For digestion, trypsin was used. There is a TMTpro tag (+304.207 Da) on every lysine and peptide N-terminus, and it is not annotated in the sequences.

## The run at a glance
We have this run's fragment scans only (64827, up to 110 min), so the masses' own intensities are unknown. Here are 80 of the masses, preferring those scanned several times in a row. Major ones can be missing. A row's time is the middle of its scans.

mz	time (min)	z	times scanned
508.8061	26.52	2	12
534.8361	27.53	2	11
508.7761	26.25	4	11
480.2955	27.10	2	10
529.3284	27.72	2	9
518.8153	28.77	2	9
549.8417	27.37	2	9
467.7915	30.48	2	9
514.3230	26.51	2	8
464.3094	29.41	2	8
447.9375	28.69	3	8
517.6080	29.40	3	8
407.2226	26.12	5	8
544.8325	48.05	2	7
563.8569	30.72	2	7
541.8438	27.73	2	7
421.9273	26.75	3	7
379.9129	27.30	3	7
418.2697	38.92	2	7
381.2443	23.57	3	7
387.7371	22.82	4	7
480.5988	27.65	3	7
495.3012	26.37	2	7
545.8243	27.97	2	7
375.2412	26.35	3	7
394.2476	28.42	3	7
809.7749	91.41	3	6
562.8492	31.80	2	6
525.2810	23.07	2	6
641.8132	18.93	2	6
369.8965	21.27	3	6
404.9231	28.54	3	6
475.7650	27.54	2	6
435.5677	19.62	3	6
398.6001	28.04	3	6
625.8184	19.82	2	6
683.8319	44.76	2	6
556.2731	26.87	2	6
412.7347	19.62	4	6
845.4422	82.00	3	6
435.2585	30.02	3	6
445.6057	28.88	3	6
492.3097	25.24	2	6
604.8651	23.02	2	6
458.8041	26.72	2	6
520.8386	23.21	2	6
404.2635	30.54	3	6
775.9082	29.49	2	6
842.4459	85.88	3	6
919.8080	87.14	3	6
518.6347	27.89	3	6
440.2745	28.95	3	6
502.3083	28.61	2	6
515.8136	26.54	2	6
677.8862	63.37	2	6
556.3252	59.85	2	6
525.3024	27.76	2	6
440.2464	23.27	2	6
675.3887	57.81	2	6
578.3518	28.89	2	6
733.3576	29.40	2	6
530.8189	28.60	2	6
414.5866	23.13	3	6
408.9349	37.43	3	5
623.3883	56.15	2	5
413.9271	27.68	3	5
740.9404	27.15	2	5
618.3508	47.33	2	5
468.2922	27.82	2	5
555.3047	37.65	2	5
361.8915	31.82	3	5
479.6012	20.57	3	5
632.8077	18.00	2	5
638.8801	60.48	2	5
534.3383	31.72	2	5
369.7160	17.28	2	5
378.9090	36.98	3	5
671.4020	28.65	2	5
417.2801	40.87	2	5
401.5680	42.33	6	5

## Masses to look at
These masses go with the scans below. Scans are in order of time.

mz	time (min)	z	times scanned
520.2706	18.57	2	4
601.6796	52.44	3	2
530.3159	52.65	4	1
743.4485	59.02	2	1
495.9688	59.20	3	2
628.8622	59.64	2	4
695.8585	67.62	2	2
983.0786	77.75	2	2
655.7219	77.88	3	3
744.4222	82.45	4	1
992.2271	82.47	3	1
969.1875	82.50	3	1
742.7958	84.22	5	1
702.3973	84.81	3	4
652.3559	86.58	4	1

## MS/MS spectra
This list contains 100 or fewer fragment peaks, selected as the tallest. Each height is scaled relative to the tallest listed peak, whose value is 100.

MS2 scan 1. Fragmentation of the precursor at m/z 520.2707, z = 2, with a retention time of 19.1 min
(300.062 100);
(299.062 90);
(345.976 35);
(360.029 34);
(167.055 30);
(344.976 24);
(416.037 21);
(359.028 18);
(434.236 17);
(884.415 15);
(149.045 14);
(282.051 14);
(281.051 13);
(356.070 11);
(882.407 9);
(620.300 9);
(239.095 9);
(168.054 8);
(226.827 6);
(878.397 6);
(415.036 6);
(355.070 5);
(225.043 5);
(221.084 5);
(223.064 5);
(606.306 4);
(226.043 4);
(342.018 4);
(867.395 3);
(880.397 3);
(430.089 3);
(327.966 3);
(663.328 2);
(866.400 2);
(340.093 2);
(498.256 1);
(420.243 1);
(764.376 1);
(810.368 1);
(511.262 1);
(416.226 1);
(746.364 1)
Peptide: DADGTTR (probable, 90%)
Fragment annotation:
ion	m/z
y4-H2O	416.226
b1	420.243
y4	434.236
p-H2O++	511.262
b3	606.306
y6	620.300
b4	663.328
b5-H2O	746.364
b5	764.376

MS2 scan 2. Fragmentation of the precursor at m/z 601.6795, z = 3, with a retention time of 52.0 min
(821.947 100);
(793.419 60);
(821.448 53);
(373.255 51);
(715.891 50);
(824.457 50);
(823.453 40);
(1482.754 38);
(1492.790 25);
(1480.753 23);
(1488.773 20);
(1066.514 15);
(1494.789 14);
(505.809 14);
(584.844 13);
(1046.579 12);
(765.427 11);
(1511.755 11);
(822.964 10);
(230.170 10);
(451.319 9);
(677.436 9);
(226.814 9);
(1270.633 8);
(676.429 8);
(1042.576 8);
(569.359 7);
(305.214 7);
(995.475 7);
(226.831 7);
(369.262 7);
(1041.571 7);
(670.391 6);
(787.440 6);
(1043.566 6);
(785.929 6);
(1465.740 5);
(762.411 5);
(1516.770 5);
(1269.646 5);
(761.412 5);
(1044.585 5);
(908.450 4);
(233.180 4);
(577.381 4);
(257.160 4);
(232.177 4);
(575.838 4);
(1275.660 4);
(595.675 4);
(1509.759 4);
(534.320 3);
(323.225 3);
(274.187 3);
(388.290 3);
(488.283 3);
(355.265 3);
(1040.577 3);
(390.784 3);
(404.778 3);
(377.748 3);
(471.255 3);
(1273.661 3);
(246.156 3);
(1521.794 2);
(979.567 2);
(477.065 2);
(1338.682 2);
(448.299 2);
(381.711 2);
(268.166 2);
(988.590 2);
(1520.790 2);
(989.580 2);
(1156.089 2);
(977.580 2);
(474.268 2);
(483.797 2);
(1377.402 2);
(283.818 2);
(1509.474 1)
Peptide: KASDGTFDVVR (secure, 99%)
Fragment annotation:
ion	m/z
y2-NH3	257.160
y2	274.187
tag ion	305.214
b1++	369.262
y3	373.255
b2++	404.778
b3++	448.299
y4-NH3	471.255
y4	488.283
b4++	505.809
b5++	534.320
b6-H2O++	575.838
b6++	584.844
p-H2O+++	595.675
b8++	715.891
b9++	765.427
y7	793.419
y8	908.450
y9	995.475
y10	1066.514

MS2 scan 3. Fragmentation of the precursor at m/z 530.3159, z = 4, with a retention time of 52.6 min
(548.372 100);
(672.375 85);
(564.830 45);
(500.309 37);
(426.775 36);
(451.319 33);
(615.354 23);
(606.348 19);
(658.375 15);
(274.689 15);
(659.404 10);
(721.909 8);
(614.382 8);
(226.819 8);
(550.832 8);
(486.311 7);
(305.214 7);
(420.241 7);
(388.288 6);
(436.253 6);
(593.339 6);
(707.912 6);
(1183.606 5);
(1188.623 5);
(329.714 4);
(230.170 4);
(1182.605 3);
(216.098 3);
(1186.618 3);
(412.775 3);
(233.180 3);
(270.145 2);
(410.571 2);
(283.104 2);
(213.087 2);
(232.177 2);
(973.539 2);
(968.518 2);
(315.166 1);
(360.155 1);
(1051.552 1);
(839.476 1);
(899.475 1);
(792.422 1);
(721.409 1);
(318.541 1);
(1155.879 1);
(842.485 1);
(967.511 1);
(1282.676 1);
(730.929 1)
Peptide: DKFETNVQPK (secure, 99%)
Fragment annotation:
ion	m/z
TN internal	216.098
y2++	274.689
tag ion	305.214
TNV internal	315.166
b1	420.241
b2++	426.775
y1	451.319
b3++	500.309
y2	548.372
b4++	564.830
b5-H2O++	606.348
b5++	615.354
y3-NH3	659.404
b6++	672.375
b7++	721.909

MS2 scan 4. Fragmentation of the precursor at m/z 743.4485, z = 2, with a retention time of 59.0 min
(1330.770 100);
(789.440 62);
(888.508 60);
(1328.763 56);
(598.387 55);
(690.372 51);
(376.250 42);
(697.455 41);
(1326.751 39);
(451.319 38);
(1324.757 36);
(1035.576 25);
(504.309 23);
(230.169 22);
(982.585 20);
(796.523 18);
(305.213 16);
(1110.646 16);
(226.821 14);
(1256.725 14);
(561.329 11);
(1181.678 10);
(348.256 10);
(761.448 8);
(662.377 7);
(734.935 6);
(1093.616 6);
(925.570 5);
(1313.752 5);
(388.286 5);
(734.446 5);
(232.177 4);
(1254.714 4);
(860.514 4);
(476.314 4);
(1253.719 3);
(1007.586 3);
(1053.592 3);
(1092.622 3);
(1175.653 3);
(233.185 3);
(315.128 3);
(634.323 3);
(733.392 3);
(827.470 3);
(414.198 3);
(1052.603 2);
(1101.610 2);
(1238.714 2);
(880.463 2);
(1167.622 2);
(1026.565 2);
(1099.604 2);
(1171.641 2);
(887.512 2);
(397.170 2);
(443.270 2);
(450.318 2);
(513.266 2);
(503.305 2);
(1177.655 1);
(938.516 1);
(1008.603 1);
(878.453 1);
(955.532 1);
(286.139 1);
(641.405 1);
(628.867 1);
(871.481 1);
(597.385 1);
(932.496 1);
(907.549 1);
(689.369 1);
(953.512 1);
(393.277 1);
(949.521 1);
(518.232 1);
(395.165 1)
Peptide: AQGEVVFK (secure, 99%)
Fragment annotation:
ion	m/z
GEV internal	286.139
tag ion	305.213
QGE internal	315.128
a1	348.256
b1	376.250
QGEV internal	414.198
y1	451.319
a2	476.314
b2	504.309
b3	561.329
y2	598.387
a4	662.377
b4	690.372
y3	697.455
p-H2O++	734.446
p-NH3++	734.935
a5	761.448
b5	789.440
y4	796.523
a6	860.514
b6-NH3	871.481
b6	888.508
y5-H2O	907.549
y5	925.570
y6	982.585
a7	1007.586
b7	1035.576
y7-NH3	1093.616
y7	1110.646

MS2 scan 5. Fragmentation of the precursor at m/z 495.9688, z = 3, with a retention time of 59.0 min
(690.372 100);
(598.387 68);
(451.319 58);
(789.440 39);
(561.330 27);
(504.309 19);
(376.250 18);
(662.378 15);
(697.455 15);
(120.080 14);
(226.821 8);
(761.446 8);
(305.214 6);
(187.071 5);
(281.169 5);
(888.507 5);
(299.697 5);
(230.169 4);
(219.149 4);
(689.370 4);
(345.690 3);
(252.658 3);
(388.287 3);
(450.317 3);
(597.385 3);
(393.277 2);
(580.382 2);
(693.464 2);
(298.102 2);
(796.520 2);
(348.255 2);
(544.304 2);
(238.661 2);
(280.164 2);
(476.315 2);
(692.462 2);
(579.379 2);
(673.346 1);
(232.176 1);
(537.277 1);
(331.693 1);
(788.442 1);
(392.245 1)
The same neutral mass as scan 4, in a different charge state and at about the same time. The peaks in common include scan 4's b3, b4, b5, b6, y1, y2, y3 and y4.
Peptide: AQGEVVFK (secure, 99%)
Fragment annotation:
ion	m/z
imm. F	120.080
GE internal	187.071
y2++	299.697
tag ion	305.214
a1	348.255
b1	376.250
y1	451.319
a2	476.315
b2	504.309
b3-NH3	544.304
b3	561.330
y2	598.387
a4	662.378
b4-NH3	673.346
b4	690.372
y3	697.455
a5	761.446
b5	789.440
y4	796.520
b6	888.507

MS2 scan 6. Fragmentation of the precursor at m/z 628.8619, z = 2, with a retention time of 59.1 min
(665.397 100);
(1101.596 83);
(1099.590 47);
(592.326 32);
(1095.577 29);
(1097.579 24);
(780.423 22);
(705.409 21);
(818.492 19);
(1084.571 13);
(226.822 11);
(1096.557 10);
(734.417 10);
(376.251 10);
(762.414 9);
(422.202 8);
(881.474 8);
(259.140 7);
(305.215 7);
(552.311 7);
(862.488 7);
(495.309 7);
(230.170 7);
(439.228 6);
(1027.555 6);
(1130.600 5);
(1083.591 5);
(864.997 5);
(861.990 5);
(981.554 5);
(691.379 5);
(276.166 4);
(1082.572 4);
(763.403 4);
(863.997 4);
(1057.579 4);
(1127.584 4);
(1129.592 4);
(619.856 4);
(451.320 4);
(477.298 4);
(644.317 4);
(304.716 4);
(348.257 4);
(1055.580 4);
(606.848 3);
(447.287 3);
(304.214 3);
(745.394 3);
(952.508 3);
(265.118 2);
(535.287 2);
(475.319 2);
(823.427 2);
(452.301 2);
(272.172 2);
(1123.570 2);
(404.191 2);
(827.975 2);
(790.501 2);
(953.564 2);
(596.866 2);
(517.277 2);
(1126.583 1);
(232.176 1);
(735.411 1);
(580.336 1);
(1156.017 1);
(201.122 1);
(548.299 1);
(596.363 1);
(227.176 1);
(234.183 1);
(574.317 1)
Peptide: ATN(deam)LLYTR (secure, 99%)
Fragment annotation:
ion	m/z
LL internal	227.176
y2-NH3	259.140
YT internal	265.118
y2	276.166
tag ion	305.215
a1	348.257
b1	376.251
y3-NH3	422.202
y3	439.228
b2	477.298
y4-NH3	535.287
y4	552.311
b3-H2O	574.317
b3	592.326
p-H2O++	619.856
y5	665.397
b4	705.409
y6-H2O	762.414
y6-NH3	763.403
y6	780.423
a5	790.501
b5	818.492
y7	881.474
a6	953.564
b6	981.554

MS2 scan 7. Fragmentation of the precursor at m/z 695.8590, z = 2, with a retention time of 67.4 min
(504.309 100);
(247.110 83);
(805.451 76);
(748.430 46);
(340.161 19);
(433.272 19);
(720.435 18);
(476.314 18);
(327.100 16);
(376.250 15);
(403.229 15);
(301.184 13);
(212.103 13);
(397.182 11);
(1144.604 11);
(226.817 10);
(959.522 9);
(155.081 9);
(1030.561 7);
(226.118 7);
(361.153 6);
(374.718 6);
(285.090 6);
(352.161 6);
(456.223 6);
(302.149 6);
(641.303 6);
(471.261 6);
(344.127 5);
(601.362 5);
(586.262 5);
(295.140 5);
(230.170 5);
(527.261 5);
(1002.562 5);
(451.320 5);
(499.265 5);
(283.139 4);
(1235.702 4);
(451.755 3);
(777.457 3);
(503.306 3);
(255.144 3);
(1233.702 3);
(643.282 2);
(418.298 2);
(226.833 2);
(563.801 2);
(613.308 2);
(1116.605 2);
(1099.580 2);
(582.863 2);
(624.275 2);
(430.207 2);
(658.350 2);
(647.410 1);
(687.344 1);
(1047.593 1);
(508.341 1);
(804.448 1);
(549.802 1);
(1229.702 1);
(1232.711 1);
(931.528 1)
Peptide: AGAPFGPGANPM (secure, 99%)
Fragment annotation:
ion	m/z
GP internal	155.081
NP internal	212.103
GAP internal	226.118
y2	247.110
ANP internal	283.139
PFG internal	302.149
PGAN internal	340.161
y3-NH3	344.127
y3	361.153
b1	376.250
b2	433.272
PFGPG internal	456.223
a3	476.314
b3	504.309
PFGPGA internal	527.261
y6	586.262
b4	601.362
y7	643.282
p-NH3++	687.344
a5	720.435
b5	748.430
a6	777.457
b6	805.451
a8	931.528
b8	959.522
a9	1002.562
b9	1030.561
a10	1116.605
b10	1144.604

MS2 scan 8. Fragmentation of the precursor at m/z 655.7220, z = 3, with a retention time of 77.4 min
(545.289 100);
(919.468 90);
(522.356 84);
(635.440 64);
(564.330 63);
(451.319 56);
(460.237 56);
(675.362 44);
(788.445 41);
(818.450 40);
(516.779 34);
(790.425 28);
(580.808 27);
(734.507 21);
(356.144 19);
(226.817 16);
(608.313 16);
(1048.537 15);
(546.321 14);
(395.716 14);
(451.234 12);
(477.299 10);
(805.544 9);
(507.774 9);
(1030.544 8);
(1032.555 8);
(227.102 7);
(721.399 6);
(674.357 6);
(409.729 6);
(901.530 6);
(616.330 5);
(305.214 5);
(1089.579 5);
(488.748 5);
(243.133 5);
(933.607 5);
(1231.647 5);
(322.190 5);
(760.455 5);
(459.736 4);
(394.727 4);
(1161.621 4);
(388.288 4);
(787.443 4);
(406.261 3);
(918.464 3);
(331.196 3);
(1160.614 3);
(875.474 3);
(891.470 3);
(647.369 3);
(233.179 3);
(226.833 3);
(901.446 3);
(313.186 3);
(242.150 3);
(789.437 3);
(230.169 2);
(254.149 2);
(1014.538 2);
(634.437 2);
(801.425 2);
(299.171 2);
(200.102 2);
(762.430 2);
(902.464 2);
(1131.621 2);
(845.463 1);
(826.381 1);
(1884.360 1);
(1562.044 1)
Peptide: TASPEEIGAAVLAK (secure, 99%)
Fragment annotation:
ion	m/z
GAA internal	200.102
PE internal	227.102
IGA internal	242.150
EI internal	243.133
GAAV internal	299.171
tag ion	305.214
IGAA internal	313.186
PEE internal	356.144
b1	406.261
y1	451.319
b2	477.299
y2	522.356
b3-H2O	546.321
b3	564.330
y3	635.440
y4	734.507
a5	762.430
b5	790.425
y5	805.544
a6	891.470
b6	919.468
y7	933.607
b7-H2O	1014.538
b7	1032.555
b8	1089.579
b9	1160.614
b9 13C	1161.621
b10	1231.647

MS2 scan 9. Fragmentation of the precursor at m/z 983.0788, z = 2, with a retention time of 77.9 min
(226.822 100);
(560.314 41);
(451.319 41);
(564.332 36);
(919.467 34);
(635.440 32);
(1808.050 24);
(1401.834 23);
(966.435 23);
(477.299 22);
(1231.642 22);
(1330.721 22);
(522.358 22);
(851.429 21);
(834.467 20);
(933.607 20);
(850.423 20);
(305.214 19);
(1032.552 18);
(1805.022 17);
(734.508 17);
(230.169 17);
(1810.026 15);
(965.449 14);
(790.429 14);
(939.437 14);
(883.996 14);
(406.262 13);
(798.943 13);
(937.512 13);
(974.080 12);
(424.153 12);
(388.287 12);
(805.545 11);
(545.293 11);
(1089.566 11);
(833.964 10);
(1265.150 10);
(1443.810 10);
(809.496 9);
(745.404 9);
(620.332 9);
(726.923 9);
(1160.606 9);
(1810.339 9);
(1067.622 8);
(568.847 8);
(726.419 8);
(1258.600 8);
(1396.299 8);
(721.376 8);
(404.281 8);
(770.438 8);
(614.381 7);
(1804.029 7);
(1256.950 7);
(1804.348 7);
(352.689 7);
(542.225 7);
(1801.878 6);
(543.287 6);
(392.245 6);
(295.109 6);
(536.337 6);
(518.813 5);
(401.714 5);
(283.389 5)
Same neutral mass as scan 8, in a different charge state. Recurring here: scan 8's b9, b10, y1, y2, y3, y4, y5 and y7.
Peptide: TASPEEIGAAVLAK (secure, 99%)
Fragment annotation:
ion	m/z
tag ion	305.214
b1	406.262
y1	451.319
b2	477.299
y2	522.358
a3	536.337
b3	564.332
y3	635.440
y4	734.508
b5	790.429
y5	805.545
b6	919.467
y7	933.607
p-H2O++	974.080
b7	1032.552
b8	1089.566
b9	1160.606
b10	1231.642
b11	1330.721
y11	1401.834
b12	1443.810

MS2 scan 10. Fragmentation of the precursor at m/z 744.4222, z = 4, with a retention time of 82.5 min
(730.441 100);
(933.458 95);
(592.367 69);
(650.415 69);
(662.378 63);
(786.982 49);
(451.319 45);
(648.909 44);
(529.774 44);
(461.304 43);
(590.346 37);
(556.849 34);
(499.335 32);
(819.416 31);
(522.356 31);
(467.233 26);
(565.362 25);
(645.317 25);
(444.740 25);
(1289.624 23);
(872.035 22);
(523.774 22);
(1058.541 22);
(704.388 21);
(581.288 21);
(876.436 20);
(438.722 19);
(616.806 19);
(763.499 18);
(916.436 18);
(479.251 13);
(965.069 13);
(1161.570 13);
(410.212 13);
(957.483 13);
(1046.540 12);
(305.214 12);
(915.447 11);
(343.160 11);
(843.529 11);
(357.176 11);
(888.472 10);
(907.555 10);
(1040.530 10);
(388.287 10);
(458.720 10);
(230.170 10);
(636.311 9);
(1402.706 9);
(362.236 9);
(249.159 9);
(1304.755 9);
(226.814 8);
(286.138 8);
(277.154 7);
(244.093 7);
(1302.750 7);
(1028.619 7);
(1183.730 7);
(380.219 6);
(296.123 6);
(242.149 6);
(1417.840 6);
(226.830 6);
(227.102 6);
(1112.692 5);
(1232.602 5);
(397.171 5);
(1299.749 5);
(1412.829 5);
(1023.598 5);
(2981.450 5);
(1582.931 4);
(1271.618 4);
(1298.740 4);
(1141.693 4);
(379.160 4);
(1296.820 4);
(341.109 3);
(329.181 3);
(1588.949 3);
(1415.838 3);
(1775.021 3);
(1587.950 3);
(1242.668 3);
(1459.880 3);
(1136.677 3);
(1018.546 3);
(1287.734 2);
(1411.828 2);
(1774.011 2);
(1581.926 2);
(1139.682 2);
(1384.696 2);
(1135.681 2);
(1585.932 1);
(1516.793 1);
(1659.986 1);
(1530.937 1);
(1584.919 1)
Peptide: GVENDGGLDAGLIYLADKNK (secure, 99%)
Fragment annotation:
ion	m/z
AGL internal	242.149
EN internal	244.093
IY-CO internal	249.159
IY internal	277.154
GLD internal	286.138
tag ion	305.214
VEN internal	343.160
GLDA internal	357.176
b1	362.236
y1	451.319
b2	461.304
y3++	499.335
y4++	556.849
y2	565.362
b3	590.346
y5++	592.367
y6++	648.909
DKN internal	662.378
b4	704.388
y7++	730.441
y8++	786.982
b5	819.416
y9++	843.529
y10++	872.035
b6	876.436
y11++	907.555
b7-H2O	915.447
b7-NH3	916.436
b7	933.458
y12++	965.069
a8	1018.546
b8	1046.540
y4	1112.692
b9	1161.570
y5	1183.730
b10	1232.602
b11-H2O	1271.618
b11	1289.624
y6	1296.820
b12-H2O	1384.696
b12	1402.706
y7	1459.880

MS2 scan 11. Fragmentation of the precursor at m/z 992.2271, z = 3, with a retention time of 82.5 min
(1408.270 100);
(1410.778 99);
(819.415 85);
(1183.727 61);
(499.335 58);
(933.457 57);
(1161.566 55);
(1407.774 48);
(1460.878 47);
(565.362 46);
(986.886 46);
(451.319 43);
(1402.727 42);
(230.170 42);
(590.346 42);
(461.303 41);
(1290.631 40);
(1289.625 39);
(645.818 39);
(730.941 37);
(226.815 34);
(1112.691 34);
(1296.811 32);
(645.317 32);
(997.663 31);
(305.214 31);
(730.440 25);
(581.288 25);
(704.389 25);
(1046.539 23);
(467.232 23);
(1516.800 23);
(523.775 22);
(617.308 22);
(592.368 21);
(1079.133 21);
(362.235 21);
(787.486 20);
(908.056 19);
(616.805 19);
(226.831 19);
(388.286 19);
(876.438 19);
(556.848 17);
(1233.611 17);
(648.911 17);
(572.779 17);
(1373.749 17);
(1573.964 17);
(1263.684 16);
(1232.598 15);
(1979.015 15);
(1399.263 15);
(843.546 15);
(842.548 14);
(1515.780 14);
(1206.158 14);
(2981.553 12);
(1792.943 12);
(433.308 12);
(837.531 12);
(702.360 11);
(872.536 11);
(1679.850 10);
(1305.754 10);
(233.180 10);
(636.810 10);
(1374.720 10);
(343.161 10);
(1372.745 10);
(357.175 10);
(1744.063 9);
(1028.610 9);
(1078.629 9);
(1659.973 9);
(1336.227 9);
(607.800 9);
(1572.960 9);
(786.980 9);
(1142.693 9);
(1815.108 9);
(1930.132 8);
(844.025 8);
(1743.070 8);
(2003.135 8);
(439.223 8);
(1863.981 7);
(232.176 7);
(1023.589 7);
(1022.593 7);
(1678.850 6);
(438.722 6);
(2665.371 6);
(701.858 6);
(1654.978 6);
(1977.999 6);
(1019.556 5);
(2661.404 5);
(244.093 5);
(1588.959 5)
The same neutral mass as scan 10, at another charge and at about the same time. The peaks in common include that scan's y4, y4++, y5, y5++, y6, y6++, y7++ and y8++.
Peptide: GVENDGGLDAGLIYLADKNK (secure, 99%)
Fragment annotation:
ion	m/z
EN internal	244.093
tag ion	305.214
VEN internal	343.161
GLDA internal	357.175
b1	362.235
a2	433.308
y1	451.319
b2	461.303
y3++	499.335
y4++	556.848
y2	565.362
b3	590.346
y5++	592.368
y6++	648.911
b4	704.389
y7++	730.440
y7++ 13C	730.941
y8++	786.980
b5	819.415
b6	876.438
b7	933.457
y3	997.663
b8	1046.539
y15++	1078.629
y15++ 13C	1079.133
y4	1112.691
b9	1161.566
y5	1183.727
b10	1232.598
b10 13C	1233.611
b11	1289.625
b11 13C	1290.631
y6	1296.811
b13	1515.780
y8	1572.960
y8 13C	1573.964
b14	1678.850
b14 13C	1679.850
y10	1743.070
y10 13C	1744.063
b17	1977.999

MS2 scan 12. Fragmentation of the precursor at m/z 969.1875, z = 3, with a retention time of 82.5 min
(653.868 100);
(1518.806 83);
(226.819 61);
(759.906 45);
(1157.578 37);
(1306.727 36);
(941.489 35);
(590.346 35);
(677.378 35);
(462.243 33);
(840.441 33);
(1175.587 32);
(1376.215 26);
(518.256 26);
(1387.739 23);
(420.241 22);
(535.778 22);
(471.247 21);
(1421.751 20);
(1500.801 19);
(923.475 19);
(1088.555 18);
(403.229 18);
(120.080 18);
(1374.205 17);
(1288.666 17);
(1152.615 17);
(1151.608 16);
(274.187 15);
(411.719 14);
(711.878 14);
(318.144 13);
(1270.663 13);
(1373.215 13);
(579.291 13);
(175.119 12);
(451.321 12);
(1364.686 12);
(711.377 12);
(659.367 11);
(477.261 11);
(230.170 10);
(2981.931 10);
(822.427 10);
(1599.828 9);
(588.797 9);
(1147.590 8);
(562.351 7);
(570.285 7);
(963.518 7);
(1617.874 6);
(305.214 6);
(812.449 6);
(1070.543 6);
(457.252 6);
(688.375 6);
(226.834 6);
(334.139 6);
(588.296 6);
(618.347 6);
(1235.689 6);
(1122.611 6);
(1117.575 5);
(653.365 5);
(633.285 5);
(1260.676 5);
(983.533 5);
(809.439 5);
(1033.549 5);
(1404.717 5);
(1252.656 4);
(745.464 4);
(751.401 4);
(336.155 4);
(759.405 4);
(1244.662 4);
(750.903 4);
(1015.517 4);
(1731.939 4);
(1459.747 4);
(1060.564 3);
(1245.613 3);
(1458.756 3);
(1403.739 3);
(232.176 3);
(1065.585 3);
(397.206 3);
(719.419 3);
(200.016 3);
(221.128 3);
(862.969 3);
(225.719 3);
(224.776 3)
Peptide: DGISYTFSIVPN(deam)ALGKDDEVR (secure, 99%)
Fragment annotation:
ion	m/z
imm. F	120.080
y1	175.119
y2	274.187
tag ion	305.214
TFS-H2O internal	318.144
TFS internal	336.155
PN(deam)AL internal	397.206
y3	403.229
b1	420.241
b2	477.261
y4	518.256
a3	562.351
b3	590.346
y8++	618.347
y5	633.285
y9++	653.868
b4-H2O	659.367
b4	677.378
y10++	711.377
y10++ 13C	711.878
y11-H2O++	750.903
y11-H2O++ 13C	751.401
y11++	759.906
y12++	809.439
a5	812.449
b5-H2O	822.427
b5	840.441
b6-H2O	923.475
b6	941.489
y16++	1033.549
a7	1060.564
y6	1065.585
b7-H2O	1070.543
b7	1088.555
y7	1122.611
a8	1147.590
b8-H2O	1157.578
b8	1175.587
y8	1235.689
a9	1260.676
b9-H2O	1270.663
b9	1288.666
y9	1306.727
b10	1387.739
y10-H2O	1403.739
y10-NH3	1404.717
y10	1421.751
y11-H2O	1500.801
y11	1518.806
b12	1599.828
y12	1617.874

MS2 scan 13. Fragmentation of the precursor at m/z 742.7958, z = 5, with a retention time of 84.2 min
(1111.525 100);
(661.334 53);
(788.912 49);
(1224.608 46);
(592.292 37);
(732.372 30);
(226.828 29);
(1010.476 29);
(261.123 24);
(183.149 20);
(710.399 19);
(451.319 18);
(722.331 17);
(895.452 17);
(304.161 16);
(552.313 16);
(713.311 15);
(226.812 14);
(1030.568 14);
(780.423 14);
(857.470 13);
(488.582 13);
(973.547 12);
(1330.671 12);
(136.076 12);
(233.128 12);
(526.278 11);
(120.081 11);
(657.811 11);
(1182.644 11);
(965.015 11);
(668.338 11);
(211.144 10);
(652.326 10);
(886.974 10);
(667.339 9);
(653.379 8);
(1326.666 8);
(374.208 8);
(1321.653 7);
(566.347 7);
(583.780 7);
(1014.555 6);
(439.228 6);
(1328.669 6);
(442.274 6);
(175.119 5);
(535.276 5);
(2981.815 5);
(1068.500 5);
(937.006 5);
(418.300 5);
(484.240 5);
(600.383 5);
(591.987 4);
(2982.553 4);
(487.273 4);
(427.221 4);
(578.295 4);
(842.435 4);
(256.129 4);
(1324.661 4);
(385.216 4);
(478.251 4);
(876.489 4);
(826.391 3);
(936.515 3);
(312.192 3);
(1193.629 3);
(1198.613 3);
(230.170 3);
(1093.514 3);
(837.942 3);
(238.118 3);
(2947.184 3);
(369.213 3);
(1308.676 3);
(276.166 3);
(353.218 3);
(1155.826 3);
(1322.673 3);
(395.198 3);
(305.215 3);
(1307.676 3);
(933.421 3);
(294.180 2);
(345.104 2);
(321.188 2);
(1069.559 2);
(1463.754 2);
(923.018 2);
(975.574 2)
Peptide: GAHALWEEHQIPVVGVPGTIDNDIFGSDK (secure, 99%)
Fragment annotation:
ion	m/z
imm. F	120.081
PGT-H2O internal	238.118
PGT internal	256.129
tag ion	305.215
b4++	321.188
DND internal	345.104
PVVG internal	353.218
PGTI internal	369.213
y1	451.319
PGTID internal	484.240
b10+++	488.582
b11+++	526.278
y2	566.347
y3	653.379
b9++	668.338
y4	710.399
b10++	732.372
b11++	788.912
y5	857.470
b13++	886.974
b14++	936.515
b15++	965.015
b16++	1014.555
b8	1198.613
b25-H2O	2982.553

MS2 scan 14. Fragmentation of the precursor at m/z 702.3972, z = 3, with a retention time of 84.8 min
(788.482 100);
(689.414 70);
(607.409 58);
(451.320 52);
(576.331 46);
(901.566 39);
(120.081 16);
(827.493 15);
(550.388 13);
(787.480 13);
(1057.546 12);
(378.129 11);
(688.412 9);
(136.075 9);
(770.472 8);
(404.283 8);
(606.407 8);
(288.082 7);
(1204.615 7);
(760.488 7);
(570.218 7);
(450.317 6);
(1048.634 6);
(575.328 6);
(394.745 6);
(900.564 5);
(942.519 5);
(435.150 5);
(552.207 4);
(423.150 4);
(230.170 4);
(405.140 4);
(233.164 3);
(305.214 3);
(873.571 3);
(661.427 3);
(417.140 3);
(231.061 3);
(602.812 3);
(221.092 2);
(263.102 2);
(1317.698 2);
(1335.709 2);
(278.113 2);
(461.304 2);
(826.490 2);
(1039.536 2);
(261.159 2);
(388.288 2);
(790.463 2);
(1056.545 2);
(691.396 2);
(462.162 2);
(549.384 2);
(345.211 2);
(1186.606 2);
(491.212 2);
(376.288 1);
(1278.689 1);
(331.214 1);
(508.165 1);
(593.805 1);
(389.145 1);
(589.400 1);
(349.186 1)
Peptide: VGDIVIFN(deam)DGYGVK (secure, 99%)
Fragment annotation:
ion	m/z
imm. F	120.081
imm. Y	136.075
GY internal	221.092
N(deam)D internal	231.061
IF-CO internal	233.164
IF internal	261.159
FN(deam) internal	263.102
GYG internal	278.113
N(deam)DG internal	288.082
tag ion	305.214
a1	376.288
FN(deam)D internal	378.129
b1	404.283
FN(deam)DG internal	435.150
y1	451.320
b2	461.304
IFN(deam)D internal	491.212
y2	550.388
b3	576.331
y3-H2O	589.400
y8-H2O++	593.805
y8++	602.812
y3	607.409
b4	689.414
a5	760.488
y4	770.472
b5	788.482
y5	827.493
a6	873.571
b6	901.566
y6	942.519
y7-H2O	1039.536
b7	1048.634
y7	1057.546
y8-H2O	1186.606
y8	1204.615
b9	1278.689
y9	1317.698
b10	1335.709

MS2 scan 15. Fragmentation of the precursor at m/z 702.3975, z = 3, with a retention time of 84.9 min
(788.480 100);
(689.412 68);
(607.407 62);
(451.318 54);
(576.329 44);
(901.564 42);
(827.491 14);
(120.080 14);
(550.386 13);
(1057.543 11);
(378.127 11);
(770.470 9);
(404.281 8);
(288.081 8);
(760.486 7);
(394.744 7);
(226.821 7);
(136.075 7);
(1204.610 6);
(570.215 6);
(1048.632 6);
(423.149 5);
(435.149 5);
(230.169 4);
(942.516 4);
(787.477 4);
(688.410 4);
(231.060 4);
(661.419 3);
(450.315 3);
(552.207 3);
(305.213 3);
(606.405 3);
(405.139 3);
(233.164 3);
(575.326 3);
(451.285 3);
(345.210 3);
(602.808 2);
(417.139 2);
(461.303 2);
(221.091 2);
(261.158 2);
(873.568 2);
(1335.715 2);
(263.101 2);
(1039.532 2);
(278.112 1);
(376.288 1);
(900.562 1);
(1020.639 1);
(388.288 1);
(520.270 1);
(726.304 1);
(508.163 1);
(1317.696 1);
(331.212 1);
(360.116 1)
The same precursor as scan 14 and at about the same time. Recurring here: scan 14's y3, y4, y5, y6, y7, y8, y8++ and y9.
Peptide: VGDIVIFN(deam)DGYGVK (secure, 99%)
Fragment annotation:
ion	m/z
imm. F	120.080
imm. Y	136.075
GY internal	221.091
N(deam)D internal	231.060
IF-CO internal	233.164
IF internal	261.158
FN(deam) internal	263.101
GYG internal	278.112
N(deam)DG internal	288.081
tag ion	305.213
a1	376.288
FN(deam)D internal	378.127
b1	404.281
FN(deam)DG internal	435.149
y1	451.318
b2	461.303
y7-H2O++	520.270
y2	550.386
b3	576.329
y8++	602.808
y3	607.407
a4	661.419
b4	689.412
a5	760.486
y4	770.470
b5	788.480
y5	827.491
a6	873.568
b6	901.564
y6	942.516
a7	1020.639
y7-H2O	1039.532
b7	1048.632
y7	1057.543
y8	1204.610
y9	1317.696
b10	1335.715

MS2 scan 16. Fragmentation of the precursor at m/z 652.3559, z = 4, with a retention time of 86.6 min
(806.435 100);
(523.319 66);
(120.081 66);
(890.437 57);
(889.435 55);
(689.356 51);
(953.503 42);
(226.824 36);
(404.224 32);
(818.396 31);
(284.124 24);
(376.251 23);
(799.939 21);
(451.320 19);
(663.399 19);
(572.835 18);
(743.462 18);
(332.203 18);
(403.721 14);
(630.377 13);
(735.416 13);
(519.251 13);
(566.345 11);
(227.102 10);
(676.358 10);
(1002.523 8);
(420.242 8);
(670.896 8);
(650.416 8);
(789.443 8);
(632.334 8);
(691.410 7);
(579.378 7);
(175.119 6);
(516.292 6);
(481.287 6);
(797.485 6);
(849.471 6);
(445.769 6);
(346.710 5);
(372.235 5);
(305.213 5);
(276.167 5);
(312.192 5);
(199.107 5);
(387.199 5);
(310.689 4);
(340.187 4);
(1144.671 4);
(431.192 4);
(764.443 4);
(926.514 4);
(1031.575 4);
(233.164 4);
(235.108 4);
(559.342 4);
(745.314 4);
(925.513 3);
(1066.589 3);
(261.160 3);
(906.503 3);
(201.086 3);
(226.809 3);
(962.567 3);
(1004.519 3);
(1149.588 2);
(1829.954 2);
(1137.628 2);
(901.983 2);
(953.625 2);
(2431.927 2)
Peptide: DPIIFAMANPEPEITPDK (probable, 90%)
Fragment annotation:
ion	m/z
imm. F	120.081
tag ion	305.213
y3++	332.203
b1	420.242
y1	451.320
y2	566.345
b3	630.377
y3	663.399
b4	743.462
y4	764.443
Looks chimeric with: AFPADFIAEGLDQTR [z=3] - y1 175.119, y2 276.167, y3 404.224, y4 519.251, b2 523.319, y5 632.334, y6 689.356, b4 691.410, b5 806.435, y7 818.396, y8 889.435, b6 953.503, y9 1002.523, b7 1066.589, b8 1137.628, y10 1149.588

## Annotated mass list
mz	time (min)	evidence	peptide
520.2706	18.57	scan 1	DADGTTR
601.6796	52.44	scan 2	KASDGTFDVVR
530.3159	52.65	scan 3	DKFETNVQPK
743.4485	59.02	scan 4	AQGEVVFK
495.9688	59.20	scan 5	AQGEVVFK
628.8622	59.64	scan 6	ATN(deam)LLYTR
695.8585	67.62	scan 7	AGAPFGPGANPM
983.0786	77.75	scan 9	TASPEEIGAAVLAK
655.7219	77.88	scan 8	TASPEEIGAAVLAK
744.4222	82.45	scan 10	GVENDGGLDAGLIYLADKNK
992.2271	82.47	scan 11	GVENDGGLDAGLIYLADKNK
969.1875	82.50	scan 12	DGISYTFSIVPN(deam)ALGKDDEVR
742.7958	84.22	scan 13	GAHALWEEHQIPVVGVPGTIDNDIFGSDK
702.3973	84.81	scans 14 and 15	VGDIVIFN(deam)DGYGVK
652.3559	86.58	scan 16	DPIIFAMANPEPEITPDK